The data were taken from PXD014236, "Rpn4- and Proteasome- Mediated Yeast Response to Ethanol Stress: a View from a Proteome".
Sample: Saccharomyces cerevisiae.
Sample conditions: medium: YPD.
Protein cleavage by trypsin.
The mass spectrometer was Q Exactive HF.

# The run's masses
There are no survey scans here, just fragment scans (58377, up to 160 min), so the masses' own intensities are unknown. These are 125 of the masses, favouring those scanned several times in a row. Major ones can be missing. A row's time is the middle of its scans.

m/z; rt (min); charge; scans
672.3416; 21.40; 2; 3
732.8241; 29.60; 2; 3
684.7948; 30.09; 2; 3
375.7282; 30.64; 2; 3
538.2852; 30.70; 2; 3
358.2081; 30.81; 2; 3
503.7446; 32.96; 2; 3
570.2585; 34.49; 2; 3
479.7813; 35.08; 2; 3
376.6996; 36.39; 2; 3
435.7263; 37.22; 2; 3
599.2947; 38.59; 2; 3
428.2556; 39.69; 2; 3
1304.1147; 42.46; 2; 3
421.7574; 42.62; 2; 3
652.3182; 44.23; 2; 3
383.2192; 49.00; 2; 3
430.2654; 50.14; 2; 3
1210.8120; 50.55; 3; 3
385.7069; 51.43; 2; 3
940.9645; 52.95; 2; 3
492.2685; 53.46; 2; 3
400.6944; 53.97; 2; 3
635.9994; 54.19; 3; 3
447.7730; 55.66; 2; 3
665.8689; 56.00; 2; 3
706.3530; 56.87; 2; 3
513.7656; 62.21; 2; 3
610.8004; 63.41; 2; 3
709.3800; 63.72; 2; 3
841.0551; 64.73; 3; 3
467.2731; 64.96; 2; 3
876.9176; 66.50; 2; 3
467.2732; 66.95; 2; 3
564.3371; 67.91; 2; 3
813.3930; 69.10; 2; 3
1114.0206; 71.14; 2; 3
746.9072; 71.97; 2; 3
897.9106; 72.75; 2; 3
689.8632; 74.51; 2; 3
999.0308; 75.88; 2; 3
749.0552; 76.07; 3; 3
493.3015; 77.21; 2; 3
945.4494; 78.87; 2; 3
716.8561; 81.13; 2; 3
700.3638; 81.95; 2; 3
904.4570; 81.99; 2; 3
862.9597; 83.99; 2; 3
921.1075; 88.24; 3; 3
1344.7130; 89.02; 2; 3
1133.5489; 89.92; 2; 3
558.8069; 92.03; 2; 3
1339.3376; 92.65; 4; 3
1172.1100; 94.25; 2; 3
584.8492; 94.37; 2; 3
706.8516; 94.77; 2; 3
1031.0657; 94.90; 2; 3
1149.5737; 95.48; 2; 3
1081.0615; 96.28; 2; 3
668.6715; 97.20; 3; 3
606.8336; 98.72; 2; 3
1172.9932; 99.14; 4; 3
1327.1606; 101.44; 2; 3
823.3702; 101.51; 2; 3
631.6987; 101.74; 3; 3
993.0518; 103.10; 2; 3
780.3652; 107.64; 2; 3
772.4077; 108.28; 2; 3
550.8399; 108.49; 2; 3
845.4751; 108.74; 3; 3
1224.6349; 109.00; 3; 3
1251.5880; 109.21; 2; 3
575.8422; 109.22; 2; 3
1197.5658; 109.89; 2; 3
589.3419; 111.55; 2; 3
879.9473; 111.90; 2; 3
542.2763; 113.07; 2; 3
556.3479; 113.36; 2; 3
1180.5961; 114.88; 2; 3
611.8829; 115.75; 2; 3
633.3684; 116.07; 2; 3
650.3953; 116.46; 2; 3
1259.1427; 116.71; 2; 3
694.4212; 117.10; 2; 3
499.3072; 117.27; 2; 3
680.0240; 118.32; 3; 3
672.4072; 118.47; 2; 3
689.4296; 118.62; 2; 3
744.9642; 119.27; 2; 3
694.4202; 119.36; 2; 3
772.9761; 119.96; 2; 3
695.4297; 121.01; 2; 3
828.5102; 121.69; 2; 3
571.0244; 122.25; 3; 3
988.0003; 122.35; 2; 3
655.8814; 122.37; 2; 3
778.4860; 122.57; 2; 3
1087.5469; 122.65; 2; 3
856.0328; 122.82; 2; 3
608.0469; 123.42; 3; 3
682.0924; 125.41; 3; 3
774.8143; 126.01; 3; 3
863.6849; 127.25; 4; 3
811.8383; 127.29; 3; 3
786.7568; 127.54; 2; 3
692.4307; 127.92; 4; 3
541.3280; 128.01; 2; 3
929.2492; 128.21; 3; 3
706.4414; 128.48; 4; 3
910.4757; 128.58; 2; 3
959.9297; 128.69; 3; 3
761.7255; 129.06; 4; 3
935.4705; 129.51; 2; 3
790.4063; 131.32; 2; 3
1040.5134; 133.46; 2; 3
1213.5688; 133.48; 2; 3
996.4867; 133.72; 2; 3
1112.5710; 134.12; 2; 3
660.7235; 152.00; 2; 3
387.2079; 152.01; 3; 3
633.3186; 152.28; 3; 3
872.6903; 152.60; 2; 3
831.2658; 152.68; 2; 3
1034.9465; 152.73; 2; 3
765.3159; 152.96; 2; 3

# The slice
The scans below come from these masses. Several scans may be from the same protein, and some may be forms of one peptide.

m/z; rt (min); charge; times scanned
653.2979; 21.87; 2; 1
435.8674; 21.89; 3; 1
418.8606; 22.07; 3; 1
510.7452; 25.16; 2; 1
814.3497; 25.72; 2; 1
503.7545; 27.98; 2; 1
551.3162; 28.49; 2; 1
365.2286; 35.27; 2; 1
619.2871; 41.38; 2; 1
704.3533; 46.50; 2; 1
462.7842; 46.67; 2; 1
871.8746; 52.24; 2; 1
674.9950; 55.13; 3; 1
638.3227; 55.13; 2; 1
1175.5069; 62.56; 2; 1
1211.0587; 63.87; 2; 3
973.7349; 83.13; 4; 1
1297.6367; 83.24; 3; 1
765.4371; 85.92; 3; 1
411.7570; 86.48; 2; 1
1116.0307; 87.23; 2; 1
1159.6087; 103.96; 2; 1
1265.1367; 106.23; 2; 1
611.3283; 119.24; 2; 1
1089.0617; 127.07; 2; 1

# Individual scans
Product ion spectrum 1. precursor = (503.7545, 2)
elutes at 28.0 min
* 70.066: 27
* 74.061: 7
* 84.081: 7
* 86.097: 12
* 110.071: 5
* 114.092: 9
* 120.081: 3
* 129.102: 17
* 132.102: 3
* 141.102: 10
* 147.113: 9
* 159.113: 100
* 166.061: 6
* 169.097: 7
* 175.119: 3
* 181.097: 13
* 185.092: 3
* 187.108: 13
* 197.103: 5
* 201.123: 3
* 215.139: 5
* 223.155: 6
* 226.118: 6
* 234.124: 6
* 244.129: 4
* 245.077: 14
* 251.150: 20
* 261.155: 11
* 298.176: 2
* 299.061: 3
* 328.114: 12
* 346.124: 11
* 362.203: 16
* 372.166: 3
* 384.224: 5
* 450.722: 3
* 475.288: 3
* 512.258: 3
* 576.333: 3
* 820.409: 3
Peak labels: 147.113 = y1, 261.155 = y2, 362.203 = y3, 475.288 = y4, 576.333 = y5, 820.409 = y7, 187.108 = b2, 129.102 = y1-H2O, 244.129 = y2-NH3, 169.097 = b2-H2O, 159.113 = a2, 215.139 = int TI, 245.077 = int DE, 328.114 = int DET-H2O, 346.124 = int DET, 74.061 = immonium T, 84.081 = immonium K-NH3, 86.097 = immonium L/I
Call: SVDETITNK (0.99)

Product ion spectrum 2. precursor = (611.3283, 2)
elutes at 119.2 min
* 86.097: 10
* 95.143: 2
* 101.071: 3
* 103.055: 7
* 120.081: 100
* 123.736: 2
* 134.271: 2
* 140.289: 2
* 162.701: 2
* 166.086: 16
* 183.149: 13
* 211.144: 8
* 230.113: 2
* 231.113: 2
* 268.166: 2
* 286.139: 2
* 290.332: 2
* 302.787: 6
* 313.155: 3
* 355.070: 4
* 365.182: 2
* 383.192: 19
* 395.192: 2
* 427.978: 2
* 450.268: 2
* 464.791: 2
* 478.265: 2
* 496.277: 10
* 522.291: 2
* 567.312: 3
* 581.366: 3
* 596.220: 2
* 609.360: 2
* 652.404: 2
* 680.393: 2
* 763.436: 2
Peak labels: 166.086 = y1, 313.155 = y2, 211.144 = b2, 496.277 = b5, 609.360 = b6, 680.393 = b7, 478.265 = b5-H2O, 763.436 = b8-H2O, 183.149 = a2, 581.366 = a6, 652.404 = a7, 230.113 = int TQ, 268.166 = int PIG, 286.139 = int IGD, 383.192 = int PIGD, 567.312 = int PIGDLA, 86.097 = immonium L/I, 101.071 = immonium Q, 120.081 = immonium F
Call: LPIGDLATQFF (0.99)

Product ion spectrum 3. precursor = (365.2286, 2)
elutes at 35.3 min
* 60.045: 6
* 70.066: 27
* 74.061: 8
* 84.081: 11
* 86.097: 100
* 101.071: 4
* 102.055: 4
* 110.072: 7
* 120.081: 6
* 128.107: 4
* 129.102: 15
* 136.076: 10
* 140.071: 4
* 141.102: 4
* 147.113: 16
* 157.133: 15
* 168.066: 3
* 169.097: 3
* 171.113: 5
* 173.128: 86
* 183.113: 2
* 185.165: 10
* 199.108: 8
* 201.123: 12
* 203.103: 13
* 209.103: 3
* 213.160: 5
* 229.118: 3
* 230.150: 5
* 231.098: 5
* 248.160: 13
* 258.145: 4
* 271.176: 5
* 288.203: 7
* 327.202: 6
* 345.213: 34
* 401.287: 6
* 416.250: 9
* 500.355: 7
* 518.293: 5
Peak labels: 147.113 = y1, 248.160 = y2, 345.213 = y3, 416.250 = y4, 201.123 = b2, 129.102 = y1-H2O, 230.150 = y2-H2O, 327.202 = y3-H2O, 183.113 = b2-H2O, 60.045 = a1, 173.128 = a2, 141.102 = int AP-CO, 169.097 = int AP, 171.113 = int PT-CO, 199.108 = int PT, 70.066 = immonium P, 74.061 = immonium T, 84.081 = immonium K-NH3, 86.097 = immonium L/I
Call: SLLAPTK (0.99)

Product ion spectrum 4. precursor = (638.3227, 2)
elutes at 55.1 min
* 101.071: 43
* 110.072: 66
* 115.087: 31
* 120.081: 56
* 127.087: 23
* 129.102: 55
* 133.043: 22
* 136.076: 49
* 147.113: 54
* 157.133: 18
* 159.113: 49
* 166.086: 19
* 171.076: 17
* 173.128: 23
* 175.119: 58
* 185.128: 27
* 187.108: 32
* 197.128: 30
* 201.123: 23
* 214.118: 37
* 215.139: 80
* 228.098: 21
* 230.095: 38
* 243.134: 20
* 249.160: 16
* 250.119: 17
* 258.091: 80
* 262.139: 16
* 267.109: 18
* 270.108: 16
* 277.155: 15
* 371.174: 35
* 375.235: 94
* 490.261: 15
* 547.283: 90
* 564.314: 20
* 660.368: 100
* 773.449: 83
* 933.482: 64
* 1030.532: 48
Peak labels: 175.119 = y1, 375.235 = y3, 490.261 = y4, 547.283 = y5, 660.368 = y6, 773.449 = y7, 933.482 = y8, 1030.532 = y9, 228.098 = b3-H2O, 371.174 = int PC[Carbamidomethyl]L, 133.043 = immonium C(cam)
Call: GSTPC[Carbamidomethyl]LIGDSIR (0.99)

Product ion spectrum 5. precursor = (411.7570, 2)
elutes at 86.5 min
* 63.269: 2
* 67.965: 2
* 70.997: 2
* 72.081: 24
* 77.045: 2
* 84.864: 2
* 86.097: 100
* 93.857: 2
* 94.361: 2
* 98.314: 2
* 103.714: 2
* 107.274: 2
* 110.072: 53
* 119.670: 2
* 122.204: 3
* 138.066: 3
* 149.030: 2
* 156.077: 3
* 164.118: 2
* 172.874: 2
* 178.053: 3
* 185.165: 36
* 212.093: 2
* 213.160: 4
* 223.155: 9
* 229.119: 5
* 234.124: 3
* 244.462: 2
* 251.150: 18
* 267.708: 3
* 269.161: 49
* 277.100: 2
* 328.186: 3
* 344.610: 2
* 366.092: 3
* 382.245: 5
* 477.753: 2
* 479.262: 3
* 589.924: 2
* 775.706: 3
Peak labels: 269.161 = y2, 382.245 = y3, 213.160 = b2, 328.186 = b3, 251.150 = y2-H2O, 185.165 = a2, 229.119 = int DL, 479.262 = int DLLH, 72.081 = immonium V, 86.097 = immonium L/I, 110.072 = immonium H
Call: LVDLLHL (0.80)

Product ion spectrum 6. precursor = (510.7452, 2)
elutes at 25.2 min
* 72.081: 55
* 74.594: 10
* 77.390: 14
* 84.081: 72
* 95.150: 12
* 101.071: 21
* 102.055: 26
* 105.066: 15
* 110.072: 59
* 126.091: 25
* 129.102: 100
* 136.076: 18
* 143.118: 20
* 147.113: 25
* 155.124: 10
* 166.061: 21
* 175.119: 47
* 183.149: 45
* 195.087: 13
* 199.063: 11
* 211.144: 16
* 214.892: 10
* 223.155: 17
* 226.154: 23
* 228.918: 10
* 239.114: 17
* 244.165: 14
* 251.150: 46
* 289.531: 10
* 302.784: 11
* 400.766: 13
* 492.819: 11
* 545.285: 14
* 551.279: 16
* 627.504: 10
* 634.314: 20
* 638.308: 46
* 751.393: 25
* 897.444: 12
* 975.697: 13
Peak labels: none made
Call: no reliable match

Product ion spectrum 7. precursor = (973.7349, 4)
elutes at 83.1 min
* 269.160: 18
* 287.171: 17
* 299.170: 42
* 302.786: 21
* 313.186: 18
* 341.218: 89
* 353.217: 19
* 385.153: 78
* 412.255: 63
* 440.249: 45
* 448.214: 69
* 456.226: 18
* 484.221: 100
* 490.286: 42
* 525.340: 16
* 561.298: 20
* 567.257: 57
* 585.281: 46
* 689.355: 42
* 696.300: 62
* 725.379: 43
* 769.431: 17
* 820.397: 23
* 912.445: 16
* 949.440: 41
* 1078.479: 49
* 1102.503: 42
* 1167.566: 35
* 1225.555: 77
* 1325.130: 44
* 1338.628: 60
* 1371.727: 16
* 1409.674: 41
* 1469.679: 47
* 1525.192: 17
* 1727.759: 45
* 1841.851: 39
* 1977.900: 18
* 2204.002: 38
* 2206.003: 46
Peak labels: 448.214 = y4, 561.298 = y5, 689.355 = y6, 820.397 = y7, 949.440 = y8, 1078.479 = y9, 1225.555 = y10, 1338.628 = y11, 1409.674 = y12, 1727.759 = y15, 1977.900 = y17, 2204.002 = y19, 1102.503 = y19++, 341.218 = b3, 412.255 = b4, 299.170 = int QAV, 313.186 = int IQA
Call: VIQAVGGSIQSTTSDIKPEHLGTC[Carbamidomethyl]ALFEEMQIGSER isolated at M+3 (0.90)

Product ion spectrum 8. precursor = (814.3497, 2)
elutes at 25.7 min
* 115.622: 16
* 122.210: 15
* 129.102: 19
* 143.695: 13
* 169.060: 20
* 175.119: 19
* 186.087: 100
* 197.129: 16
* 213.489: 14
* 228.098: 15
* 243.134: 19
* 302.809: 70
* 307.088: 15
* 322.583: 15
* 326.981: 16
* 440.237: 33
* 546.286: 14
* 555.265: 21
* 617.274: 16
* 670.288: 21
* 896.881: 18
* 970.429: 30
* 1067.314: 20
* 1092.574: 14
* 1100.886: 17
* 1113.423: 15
Peak labels: 175.119 = y1, 440.237 = y3, 555.265 = y4, 670.288 = y5, 970.429 = y8, 186.087 = b2, 169.060 = b2-NH3, 243.134 = int LE
Call: GQLEDDSNVDDQHR (0.90)

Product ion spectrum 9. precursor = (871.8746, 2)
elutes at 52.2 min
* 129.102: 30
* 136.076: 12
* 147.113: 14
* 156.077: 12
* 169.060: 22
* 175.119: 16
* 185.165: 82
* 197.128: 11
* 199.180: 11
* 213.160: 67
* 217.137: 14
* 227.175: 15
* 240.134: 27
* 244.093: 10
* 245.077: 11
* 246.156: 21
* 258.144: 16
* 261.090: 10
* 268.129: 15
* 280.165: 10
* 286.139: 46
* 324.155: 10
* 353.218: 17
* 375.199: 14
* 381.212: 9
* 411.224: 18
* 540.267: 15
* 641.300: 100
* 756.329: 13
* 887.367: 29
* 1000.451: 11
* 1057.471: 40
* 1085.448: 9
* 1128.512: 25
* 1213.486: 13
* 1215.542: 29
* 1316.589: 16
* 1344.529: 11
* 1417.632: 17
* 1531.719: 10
Peak labels: 147.113 = y1, 411.224 = y3, 540.267 = y4, 1213.486 = y10, 1344.529 = y11, 286.139 = b3, 129.102 = y1-H2O, 169.060 = b2-H2O, 268.129 = b3-H2O, 381.212 = b4-H2O, 641.300 = b6-H2O, 756.329 = b7-H2O, 258.144 = a3, 136.076 = immonium Y
Call: EGVLMEDEGNEEYTK (0.90)

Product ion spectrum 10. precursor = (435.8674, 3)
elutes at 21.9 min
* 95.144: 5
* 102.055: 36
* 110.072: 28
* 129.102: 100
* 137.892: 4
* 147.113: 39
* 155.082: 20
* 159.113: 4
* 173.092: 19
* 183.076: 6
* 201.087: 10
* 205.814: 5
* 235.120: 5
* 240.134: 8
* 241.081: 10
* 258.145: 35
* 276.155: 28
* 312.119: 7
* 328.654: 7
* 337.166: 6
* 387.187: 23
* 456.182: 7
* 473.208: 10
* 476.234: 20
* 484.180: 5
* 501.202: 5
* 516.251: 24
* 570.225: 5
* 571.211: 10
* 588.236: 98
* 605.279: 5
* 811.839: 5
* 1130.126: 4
Peak labels: 147.113 = y1, 276.155 = y2, 476.234 = y4, 605.279 = y5, 473.208 = b4, 588.236 = b5, 129.102 = y1-H2O, 258.145 = y2-H2O, 387.187 = y3-H2O, 456.182 = b4-NH3, 570.225 = b5-H2O, 571.211 = b5-NH3, 173.092 = int EA-CO, 183.076 = int EA-H2O, 201.087 = int EA, 501.202 = int NRDD, 102.055 = immonium E
Call: SNRDDLEAEEK (0.99)

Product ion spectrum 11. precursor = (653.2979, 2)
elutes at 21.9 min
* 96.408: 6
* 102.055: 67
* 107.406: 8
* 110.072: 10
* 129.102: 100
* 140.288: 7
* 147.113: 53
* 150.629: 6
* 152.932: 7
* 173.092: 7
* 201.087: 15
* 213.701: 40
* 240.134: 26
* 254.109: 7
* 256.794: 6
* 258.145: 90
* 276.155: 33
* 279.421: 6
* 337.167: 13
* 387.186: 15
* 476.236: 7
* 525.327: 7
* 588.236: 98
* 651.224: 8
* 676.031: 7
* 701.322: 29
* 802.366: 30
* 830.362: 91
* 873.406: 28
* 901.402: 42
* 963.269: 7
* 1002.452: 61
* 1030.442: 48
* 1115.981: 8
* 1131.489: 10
The same neutral mass as scan 10, at another charge and at about the same time. Shared peaks include that scan's b5, y1, y2 and y4.
Peak labels: 147.113 = y1, 276.155 = y2, 476.236 = y4, 588.236 = b5, 701.322 = b6, 830.362 = b7, 901.402 = b8, 1030.442 = b9, 129.102 = y1-H2O, 258.145 = y2-H2O, 387.186 = y3-H2O, 802.366 = a7, 873.406 = a8, 1002.452 = a9, 173.092 = int EA-CO, 201.087 = int EA, 102.055 = immonium E
Call: SNRDDLEAEEK (0.99)

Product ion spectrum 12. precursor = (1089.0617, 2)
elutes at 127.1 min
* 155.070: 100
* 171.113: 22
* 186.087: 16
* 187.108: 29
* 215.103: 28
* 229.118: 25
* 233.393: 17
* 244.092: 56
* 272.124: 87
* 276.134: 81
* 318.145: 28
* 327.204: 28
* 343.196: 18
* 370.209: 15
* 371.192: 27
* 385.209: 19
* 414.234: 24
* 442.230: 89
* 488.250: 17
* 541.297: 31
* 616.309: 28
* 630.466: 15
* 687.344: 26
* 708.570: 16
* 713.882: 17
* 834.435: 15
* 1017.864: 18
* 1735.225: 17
Peak labels: none made
Call: no reliable match

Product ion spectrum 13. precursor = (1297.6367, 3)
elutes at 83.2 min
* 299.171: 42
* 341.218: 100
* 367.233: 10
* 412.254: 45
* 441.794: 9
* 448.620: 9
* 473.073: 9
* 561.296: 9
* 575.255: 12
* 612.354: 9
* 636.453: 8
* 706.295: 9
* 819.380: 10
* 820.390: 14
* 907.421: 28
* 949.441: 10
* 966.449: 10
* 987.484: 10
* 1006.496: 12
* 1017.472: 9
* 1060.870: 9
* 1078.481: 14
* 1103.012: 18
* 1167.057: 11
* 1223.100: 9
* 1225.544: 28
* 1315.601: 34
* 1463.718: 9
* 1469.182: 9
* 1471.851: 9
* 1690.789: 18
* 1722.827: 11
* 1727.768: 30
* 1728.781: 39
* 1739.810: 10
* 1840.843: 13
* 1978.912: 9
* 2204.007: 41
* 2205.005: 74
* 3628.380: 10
Peak labels: 561.296 = y5, 820.390 = y7, 949.441 = y8, 1078.481 = y9, 1225.544 = y10, 1727.768 = y15, 1840.843 = y16, 2204.007 = y19, 1223.100 = y21++, 1739.810 = y32++, 341.218 = b3, 412.254 = b4, 1315.601 = y23-NH3++, 299.171 = int QAV, 1728.781 = y15 iso1, 2205.005 = y19 iso1
Call: VIQAVGGSIQ[Deamidated]STTSDIKPEHLGTC[Carbamidomethyl]ALFEEMQIGSER isolated at M+1 (0.85) / VIQAVGGSIQSTTSDIKPEHLGTC[Carbamidomethyl]ALFEEMQIGSER isolated at M+2 (0.05)

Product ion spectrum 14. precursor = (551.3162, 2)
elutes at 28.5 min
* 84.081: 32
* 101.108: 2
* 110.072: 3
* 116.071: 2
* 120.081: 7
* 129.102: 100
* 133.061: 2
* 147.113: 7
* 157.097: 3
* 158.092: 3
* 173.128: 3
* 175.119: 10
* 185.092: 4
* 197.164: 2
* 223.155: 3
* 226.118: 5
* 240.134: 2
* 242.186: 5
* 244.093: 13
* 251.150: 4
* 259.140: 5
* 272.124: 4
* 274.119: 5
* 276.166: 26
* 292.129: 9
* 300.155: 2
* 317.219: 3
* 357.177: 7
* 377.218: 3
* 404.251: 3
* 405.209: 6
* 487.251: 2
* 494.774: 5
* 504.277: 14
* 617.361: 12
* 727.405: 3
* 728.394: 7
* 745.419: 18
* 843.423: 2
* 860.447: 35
Peak labels: 175.119 = y1, 276.166 = y2, 405.209 = y3, 504.277 = y4, 617.361 = y5, 745.419 = y6, 860.447 = y7, 494.774 = y8++, 242.186 = b2, 158.092 = y1-NH3, 259.140 = y2-NH3, 487.251 = y4-NH3, 727.405 = y6-H2O, 728.394 = y6-NH3, 843.423 = y7-NH3, 357.177 = int DQI, 84.081 = immonium K-NH3, 101.108 = immonium K
Call: LKDQIVETR (0.99)

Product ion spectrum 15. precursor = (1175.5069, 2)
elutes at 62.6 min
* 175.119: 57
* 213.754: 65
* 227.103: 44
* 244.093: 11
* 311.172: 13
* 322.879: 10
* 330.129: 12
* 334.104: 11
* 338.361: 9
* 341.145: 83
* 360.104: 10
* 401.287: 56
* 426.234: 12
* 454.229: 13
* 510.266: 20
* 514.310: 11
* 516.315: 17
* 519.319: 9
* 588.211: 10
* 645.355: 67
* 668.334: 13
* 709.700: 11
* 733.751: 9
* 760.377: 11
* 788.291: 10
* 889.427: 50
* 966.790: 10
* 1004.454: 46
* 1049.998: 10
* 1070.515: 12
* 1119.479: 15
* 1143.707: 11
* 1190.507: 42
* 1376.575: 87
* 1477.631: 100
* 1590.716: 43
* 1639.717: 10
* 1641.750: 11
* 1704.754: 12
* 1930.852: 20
Peak labels: 175.119 = y1, 401.287 = y3, 516.315 = y4, 645.355 = y5, 760.377 = y6, 889.427 = y7, 1004.454 = y8, 1119.479 = y9, 1190.507 = y10, 1376.575 = y12, 1477.631 = y13, 1590.716 = y14, 1704.754 = y15, 1930.852 = y17, 244.093 = b3-H2O, 227.103 = int PE, 341.145 = int PEN, 360.104 = int DDE, 454.229 = int PENI
Call: SSSGTPENITGEADDEDEDIIR (0.99)

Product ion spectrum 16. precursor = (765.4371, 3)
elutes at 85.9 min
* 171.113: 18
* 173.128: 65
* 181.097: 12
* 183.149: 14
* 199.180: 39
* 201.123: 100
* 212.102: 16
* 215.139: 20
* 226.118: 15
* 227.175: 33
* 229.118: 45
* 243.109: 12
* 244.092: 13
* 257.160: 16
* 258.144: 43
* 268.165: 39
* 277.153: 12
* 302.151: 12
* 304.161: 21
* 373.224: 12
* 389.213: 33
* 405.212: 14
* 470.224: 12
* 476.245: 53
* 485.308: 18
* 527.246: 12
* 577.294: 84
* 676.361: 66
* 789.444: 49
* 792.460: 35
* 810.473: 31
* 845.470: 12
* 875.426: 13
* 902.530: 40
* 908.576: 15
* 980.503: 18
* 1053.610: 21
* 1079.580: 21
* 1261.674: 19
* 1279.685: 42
Peak labels: 389.213 = y3, 476.245 = y4, 577.294 = y5, 676.361 = y6, 789.444 = y7, 902.530 = y8, 810.473 = b8, 1279.685 = b13, 257.160 = y2-H2O, 258.144 = y2-NH3, 792.460 = b8-H2O, 1261.674 = b13-H2O, 171.113 = int LG, 173.128 = int VT-CO, 199.180 = int IL-CO, 201.123 = int VT, 215.139 = int TL, 227.175 = int IL, 229.118 = int DI, 243.109 = int NQ, 268.165 = int LGP, 470.224 = int PLGSD
Call: EALKPTLGPLGSDILIVTSNQK (0.90)

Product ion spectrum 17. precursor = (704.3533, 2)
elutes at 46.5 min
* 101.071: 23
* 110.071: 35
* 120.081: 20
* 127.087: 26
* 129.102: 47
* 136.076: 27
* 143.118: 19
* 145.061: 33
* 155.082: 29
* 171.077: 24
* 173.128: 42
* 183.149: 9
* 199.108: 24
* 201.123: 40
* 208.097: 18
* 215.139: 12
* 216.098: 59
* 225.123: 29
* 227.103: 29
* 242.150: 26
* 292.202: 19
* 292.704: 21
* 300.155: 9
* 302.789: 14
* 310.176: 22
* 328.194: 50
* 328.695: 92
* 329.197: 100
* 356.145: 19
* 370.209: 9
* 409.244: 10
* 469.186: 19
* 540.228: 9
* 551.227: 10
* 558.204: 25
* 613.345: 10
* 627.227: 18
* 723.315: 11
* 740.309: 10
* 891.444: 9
Peak labels: 310.176 = y2, 409.244 = y3, 242.150 = b2, 129.102 = y1-H2O, 225.123 = b2-NH3, 101.071 = immonium Q, 136.076 = immonium Y
Call: IQPEESDSIVYK (0.90)

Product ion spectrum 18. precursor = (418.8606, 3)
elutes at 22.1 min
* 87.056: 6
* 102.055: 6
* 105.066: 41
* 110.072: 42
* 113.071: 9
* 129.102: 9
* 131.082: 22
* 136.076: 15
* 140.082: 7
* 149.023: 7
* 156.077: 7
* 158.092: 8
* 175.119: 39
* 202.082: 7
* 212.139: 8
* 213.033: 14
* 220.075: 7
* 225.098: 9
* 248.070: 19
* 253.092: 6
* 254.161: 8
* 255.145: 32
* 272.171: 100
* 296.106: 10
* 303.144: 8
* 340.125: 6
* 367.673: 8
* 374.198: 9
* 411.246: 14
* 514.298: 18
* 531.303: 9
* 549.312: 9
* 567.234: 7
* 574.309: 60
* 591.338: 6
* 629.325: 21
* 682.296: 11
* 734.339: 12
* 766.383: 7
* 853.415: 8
Peak labels: 175.119 = y1, 272.171 = y2, 514.298 = y4, 629.325 = y5, 766.383 = y6, 853.415 = y7, 158.092 = y1-NH3, 254.161 = y2-H2O, 255.145 = y2-NH3, 131.082 = a2, 202.082 = int SN, 225.098 = int SH, 253.092 = int HD, 340.125 = int SHD, 87.056 = immonium N, 102.055 = immonium E, 110.072 = immonium H
Call: ASNESHDLEPR (0.99)

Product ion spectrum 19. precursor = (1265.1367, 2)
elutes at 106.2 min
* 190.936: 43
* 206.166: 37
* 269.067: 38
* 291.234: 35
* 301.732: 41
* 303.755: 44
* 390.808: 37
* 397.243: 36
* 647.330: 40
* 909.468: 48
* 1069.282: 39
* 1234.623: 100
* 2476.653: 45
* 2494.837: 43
Peak labels: 647.330 = y6, 909.468 = y8, 1234.623 = y11
Call: FLQEYDISNAIPDIVYEGVNTK isolated at M+1 (0.60)

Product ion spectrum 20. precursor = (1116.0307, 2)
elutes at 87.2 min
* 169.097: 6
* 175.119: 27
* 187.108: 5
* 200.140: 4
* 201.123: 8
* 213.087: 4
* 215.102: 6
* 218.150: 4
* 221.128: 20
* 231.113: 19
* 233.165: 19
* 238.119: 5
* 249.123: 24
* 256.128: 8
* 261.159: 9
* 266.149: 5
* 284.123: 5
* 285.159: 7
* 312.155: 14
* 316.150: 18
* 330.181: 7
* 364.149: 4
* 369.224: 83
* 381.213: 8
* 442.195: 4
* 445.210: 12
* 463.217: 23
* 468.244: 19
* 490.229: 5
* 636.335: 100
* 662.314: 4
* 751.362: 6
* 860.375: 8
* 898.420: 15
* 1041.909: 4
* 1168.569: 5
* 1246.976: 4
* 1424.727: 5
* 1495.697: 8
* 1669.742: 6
Peak labels: 218.150 = y2, 381.213 = y3, 468.244 = y4, 636.335 = y6, 751.362 = y7, 898.420 = y8, 1168.569 = y11, 1495.697 = y14, 249.123 = b2, 463.217 = b4, 200.140 = y2-H2O, 201.123 = y2-NH3, 231.113 = b2-H2O, 330.181 = b3-H2O, 445.210 = b4-H2O, 221.128 = a2, 169.097 = int PA, 187.108 = int VS, 213.087 = int DP, 215.102 = int VD, 238.119 = int PAS-H2O, 256.128 = int PAS, 284.123 = int DPA, 316.150 = int TVD, 442.195 = int PTEN, 490.229 = int PASYA
Call: FTVDVSSPTENGVFDPASYAK (0.99)

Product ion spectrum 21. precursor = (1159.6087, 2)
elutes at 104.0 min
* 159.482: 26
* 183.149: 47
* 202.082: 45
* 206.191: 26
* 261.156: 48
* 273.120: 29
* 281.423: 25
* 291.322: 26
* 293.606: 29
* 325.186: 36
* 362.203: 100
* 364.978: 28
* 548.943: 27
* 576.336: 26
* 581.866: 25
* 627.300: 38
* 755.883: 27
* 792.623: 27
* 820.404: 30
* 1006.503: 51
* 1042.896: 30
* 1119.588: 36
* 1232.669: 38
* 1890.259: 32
Against scan 1, this peptide measures about 1311.71 Da heavier. Recurring here: scan 1's y2, y3, y5 and y7.
Peak labels: 261.156 = y2, 362.203 = y3, 576.336 = y5, 820.404 = y7, 1006.503 = y9, 1119.588 = y10, 1232.669 = y11, 273.120 = int NSA
Call: ALNSATEATNLILSVDETITNK (0.90)

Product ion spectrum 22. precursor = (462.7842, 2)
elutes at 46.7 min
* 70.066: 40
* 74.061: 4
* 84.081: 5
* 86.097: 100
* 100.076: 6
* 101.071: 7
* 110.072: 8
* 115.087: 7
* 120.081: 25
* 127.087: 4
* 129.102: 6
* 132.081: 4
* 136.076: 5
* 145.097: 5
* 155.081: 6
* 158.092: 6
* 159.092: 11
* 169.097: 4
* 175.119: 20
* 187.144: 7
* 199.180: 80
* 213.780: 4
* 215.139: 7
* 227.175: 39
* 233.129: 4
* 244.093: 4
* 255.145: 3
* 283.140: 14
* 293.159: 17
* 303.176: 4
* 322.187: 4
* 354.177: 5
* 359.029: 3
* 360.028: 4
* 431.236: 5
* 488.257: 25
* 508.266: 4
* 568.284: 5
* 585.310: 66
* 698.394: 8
Peak labels: 175.119 = y1, 303.176 = y3, 431.236 = y4, 488.257 = y5, 585.310 = y6, 293.159 = y6++, 698.394 = y7, 227.175 = b2, 158.092 = y1-NH3, 568.284 = y6-NH3, 199.180 = a2, 127.087 = int PG-CO, 155.081 = int PG, 283.140 = int PGQ, 354.177 = int PGQA, 70.066 = immonium P, 86.097 = immonium L/I, 101.071 = immonium Q
Call: LIIPGQAGR (0.99)

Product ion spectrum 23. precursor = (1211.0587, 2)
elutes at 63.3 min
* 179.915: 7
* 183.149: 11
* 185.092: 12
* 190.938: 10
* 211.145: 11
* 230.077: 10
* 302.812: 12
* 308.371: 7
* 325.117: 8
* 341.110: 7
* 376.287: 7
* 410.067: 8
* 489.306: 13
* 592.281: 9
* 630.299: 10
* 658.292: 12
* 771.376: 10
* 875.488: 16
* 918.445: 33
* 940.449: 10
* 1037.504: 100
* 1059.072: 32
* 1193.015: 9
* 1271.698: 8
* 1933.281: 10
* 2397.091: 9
Peak labels: none made
Call: not identified

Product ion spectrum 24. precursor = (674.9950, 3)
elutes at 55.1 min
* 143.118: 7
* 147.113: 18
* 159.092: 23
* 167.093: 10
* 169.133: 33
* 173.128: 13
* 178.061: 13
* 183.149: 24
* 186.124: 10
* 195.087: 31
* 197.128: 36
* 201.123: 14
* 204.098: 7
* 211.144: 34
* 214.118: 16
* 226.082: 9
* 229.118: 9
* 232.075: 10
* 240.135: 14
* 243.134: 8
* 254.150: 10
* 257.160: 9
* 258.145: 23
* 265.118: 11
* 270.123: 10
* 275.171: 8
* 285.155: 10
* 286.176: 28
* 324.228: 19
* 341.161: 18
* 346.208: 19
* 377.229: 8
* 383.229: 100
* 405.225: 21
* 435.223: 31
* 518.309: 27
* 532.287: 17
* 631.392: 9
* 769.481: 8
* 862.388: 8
Peak labels: 147.113 = y1, 275.171 = y2, 346.208 = y3, 532.287 = y4, 195.087 = b2, 405.225 = b4, 518.309 = b5, 631.392 = b6, 257.160 = y2-H2O, 258.145 = y2-NH3, 167.093 = a2, 377.229 = a4, 324.228 = int PII, 159.092 = immonium W
Call: GHPIIIC[Carbamidomethyl]NENDEVWAQK (0.99)

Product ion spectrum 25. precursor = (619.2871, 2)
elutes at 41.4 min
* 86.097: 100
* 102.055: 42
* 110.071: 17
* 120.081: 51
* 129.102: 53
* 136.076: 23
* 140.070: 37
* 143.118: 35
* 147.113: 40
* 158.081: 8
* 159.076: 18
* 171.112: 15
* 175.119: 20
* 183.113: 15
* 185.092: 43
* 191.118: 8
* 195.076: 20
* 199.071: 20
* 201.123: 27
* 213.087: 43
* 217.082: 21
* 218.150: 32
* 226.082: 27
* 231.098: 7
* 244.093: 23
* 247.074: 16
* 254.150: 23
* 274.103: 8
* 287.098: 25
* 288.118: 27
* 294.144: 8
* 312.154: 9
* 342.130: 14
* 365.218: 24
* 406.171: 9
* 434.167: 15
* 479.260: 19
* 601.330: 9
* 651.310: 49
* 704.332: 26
Peak labels: 147.113 = y1, 218.150 = y2, 365.218 = y3, 479.260 = y4, 651.310 = y6, 231.098 = b2, 129.102 = y1-H2O, 201.123 = y2-NH3, 213.087 = b2-H2O, 342.130 = b3-H2O, 102.055 = a1, 143.118 = int IG-CO, 171.112 = int IG, 226.082 = int EN-H2O, 244.093 = int EN, 287.098 = int GDN, 434.167 = int GDNF, 86.097 = immonium L/I, 120.081 = immonium F
Call: ETENIGDNFAK (0.99)

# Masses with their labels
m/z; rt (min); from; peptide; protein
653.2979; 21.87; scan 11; SNRDDLEAEEK; YLR257W
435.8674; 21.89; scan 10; SNRDDLEAEEK; YLR257W
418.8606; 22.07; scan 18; ASNESHDLEPR; SUB1
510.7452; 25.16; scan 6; unassigned; -
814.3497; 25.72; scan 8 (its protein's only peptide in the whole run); GQLEDDSNVDDQHR; YGR126W (rests on one peptide)
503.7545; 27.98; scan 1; SVDETITNK; CCT7
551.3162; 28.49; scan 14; LKDQIVETR; ERG27
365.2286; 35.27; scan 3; SLLAPTK; RLI1
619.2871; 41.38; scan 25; ETENIGDNFAK; CCT7
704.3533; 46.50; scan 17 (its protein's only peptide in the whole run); IQPEESDSIVYK; SPT7 (rests on one peptide)
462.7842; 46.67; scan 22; LIIPGQAGR; SUB1
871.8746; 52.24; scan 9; EGVLMEDEGNEEYTK; YLR257W
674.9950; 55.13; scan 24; GHPIIIC[Carbamidomethyl]NENDEVWAQK; GFA1
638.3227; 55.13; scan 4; GSTPC[Carbamidomethyl]LIGDSIR; YLR257W
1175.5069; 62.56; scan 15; SSSGTPENITGEADDEDEDIIR; YLR257W
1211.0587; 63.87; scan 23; unassigned; -
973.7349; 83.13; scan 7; VIQAVGGSIQSTTSDIKPEHLGTC[Carbamidomethyl]ALFEEMQIGSER isolated at M+3; CCT7
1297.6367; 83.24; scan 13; VIQAVGGSIQ[Deamidated]STTSDIKPEHLGTC[Carbamidomethyl]ALFEEMQIGSER isolated at M+1; CCT7
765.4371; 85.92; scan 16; EALKPTLGPLGSDILIVTSNQK; CCT7
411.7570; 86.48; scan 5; LVDLLHL (uncertain); ERG27, if the peptide is right
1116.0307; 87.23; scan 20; FTVDVSSPTENGVFDPASYAK; RPL22A
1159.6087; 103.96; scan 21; ALNSATEATNLILSVDETITNK; CCT7
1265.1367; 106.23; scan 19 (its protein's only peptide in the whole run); FLQEYDISNAIPDIVYEGVNTK isolated at M+1 (uncertain); SPT7, if the peptide is right (rests on one peptide)
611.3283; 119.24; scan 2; LPIGDLATQFF; CCT7
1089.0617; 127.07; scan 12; unassigned; -

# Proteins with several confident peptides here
- Scans 1, 2, 7, 13, 16, 21 and 25: 6 peptides of T-complex protein 1 subunit eta (CCT7, P42943). These scans cover residues 38-59, 297-307, 326-361, 484-494 and 506-527 of its 550 residues.
- Scans 4, 9, 10, 11 and 15: 4 peptides of Uncharacterized protein YLR257W (YLR257W, Q06146). These scans cover residues 6-17, 96-106, 155-176 and 295-309 of its 321 residues.
- Scans 18 and 22: 2 peptides of RNA polymerase II transcriptional coactivator SUB1 (SUB1, P54000). These scans cover residues 156-166 and 195-203 of its 292 residues.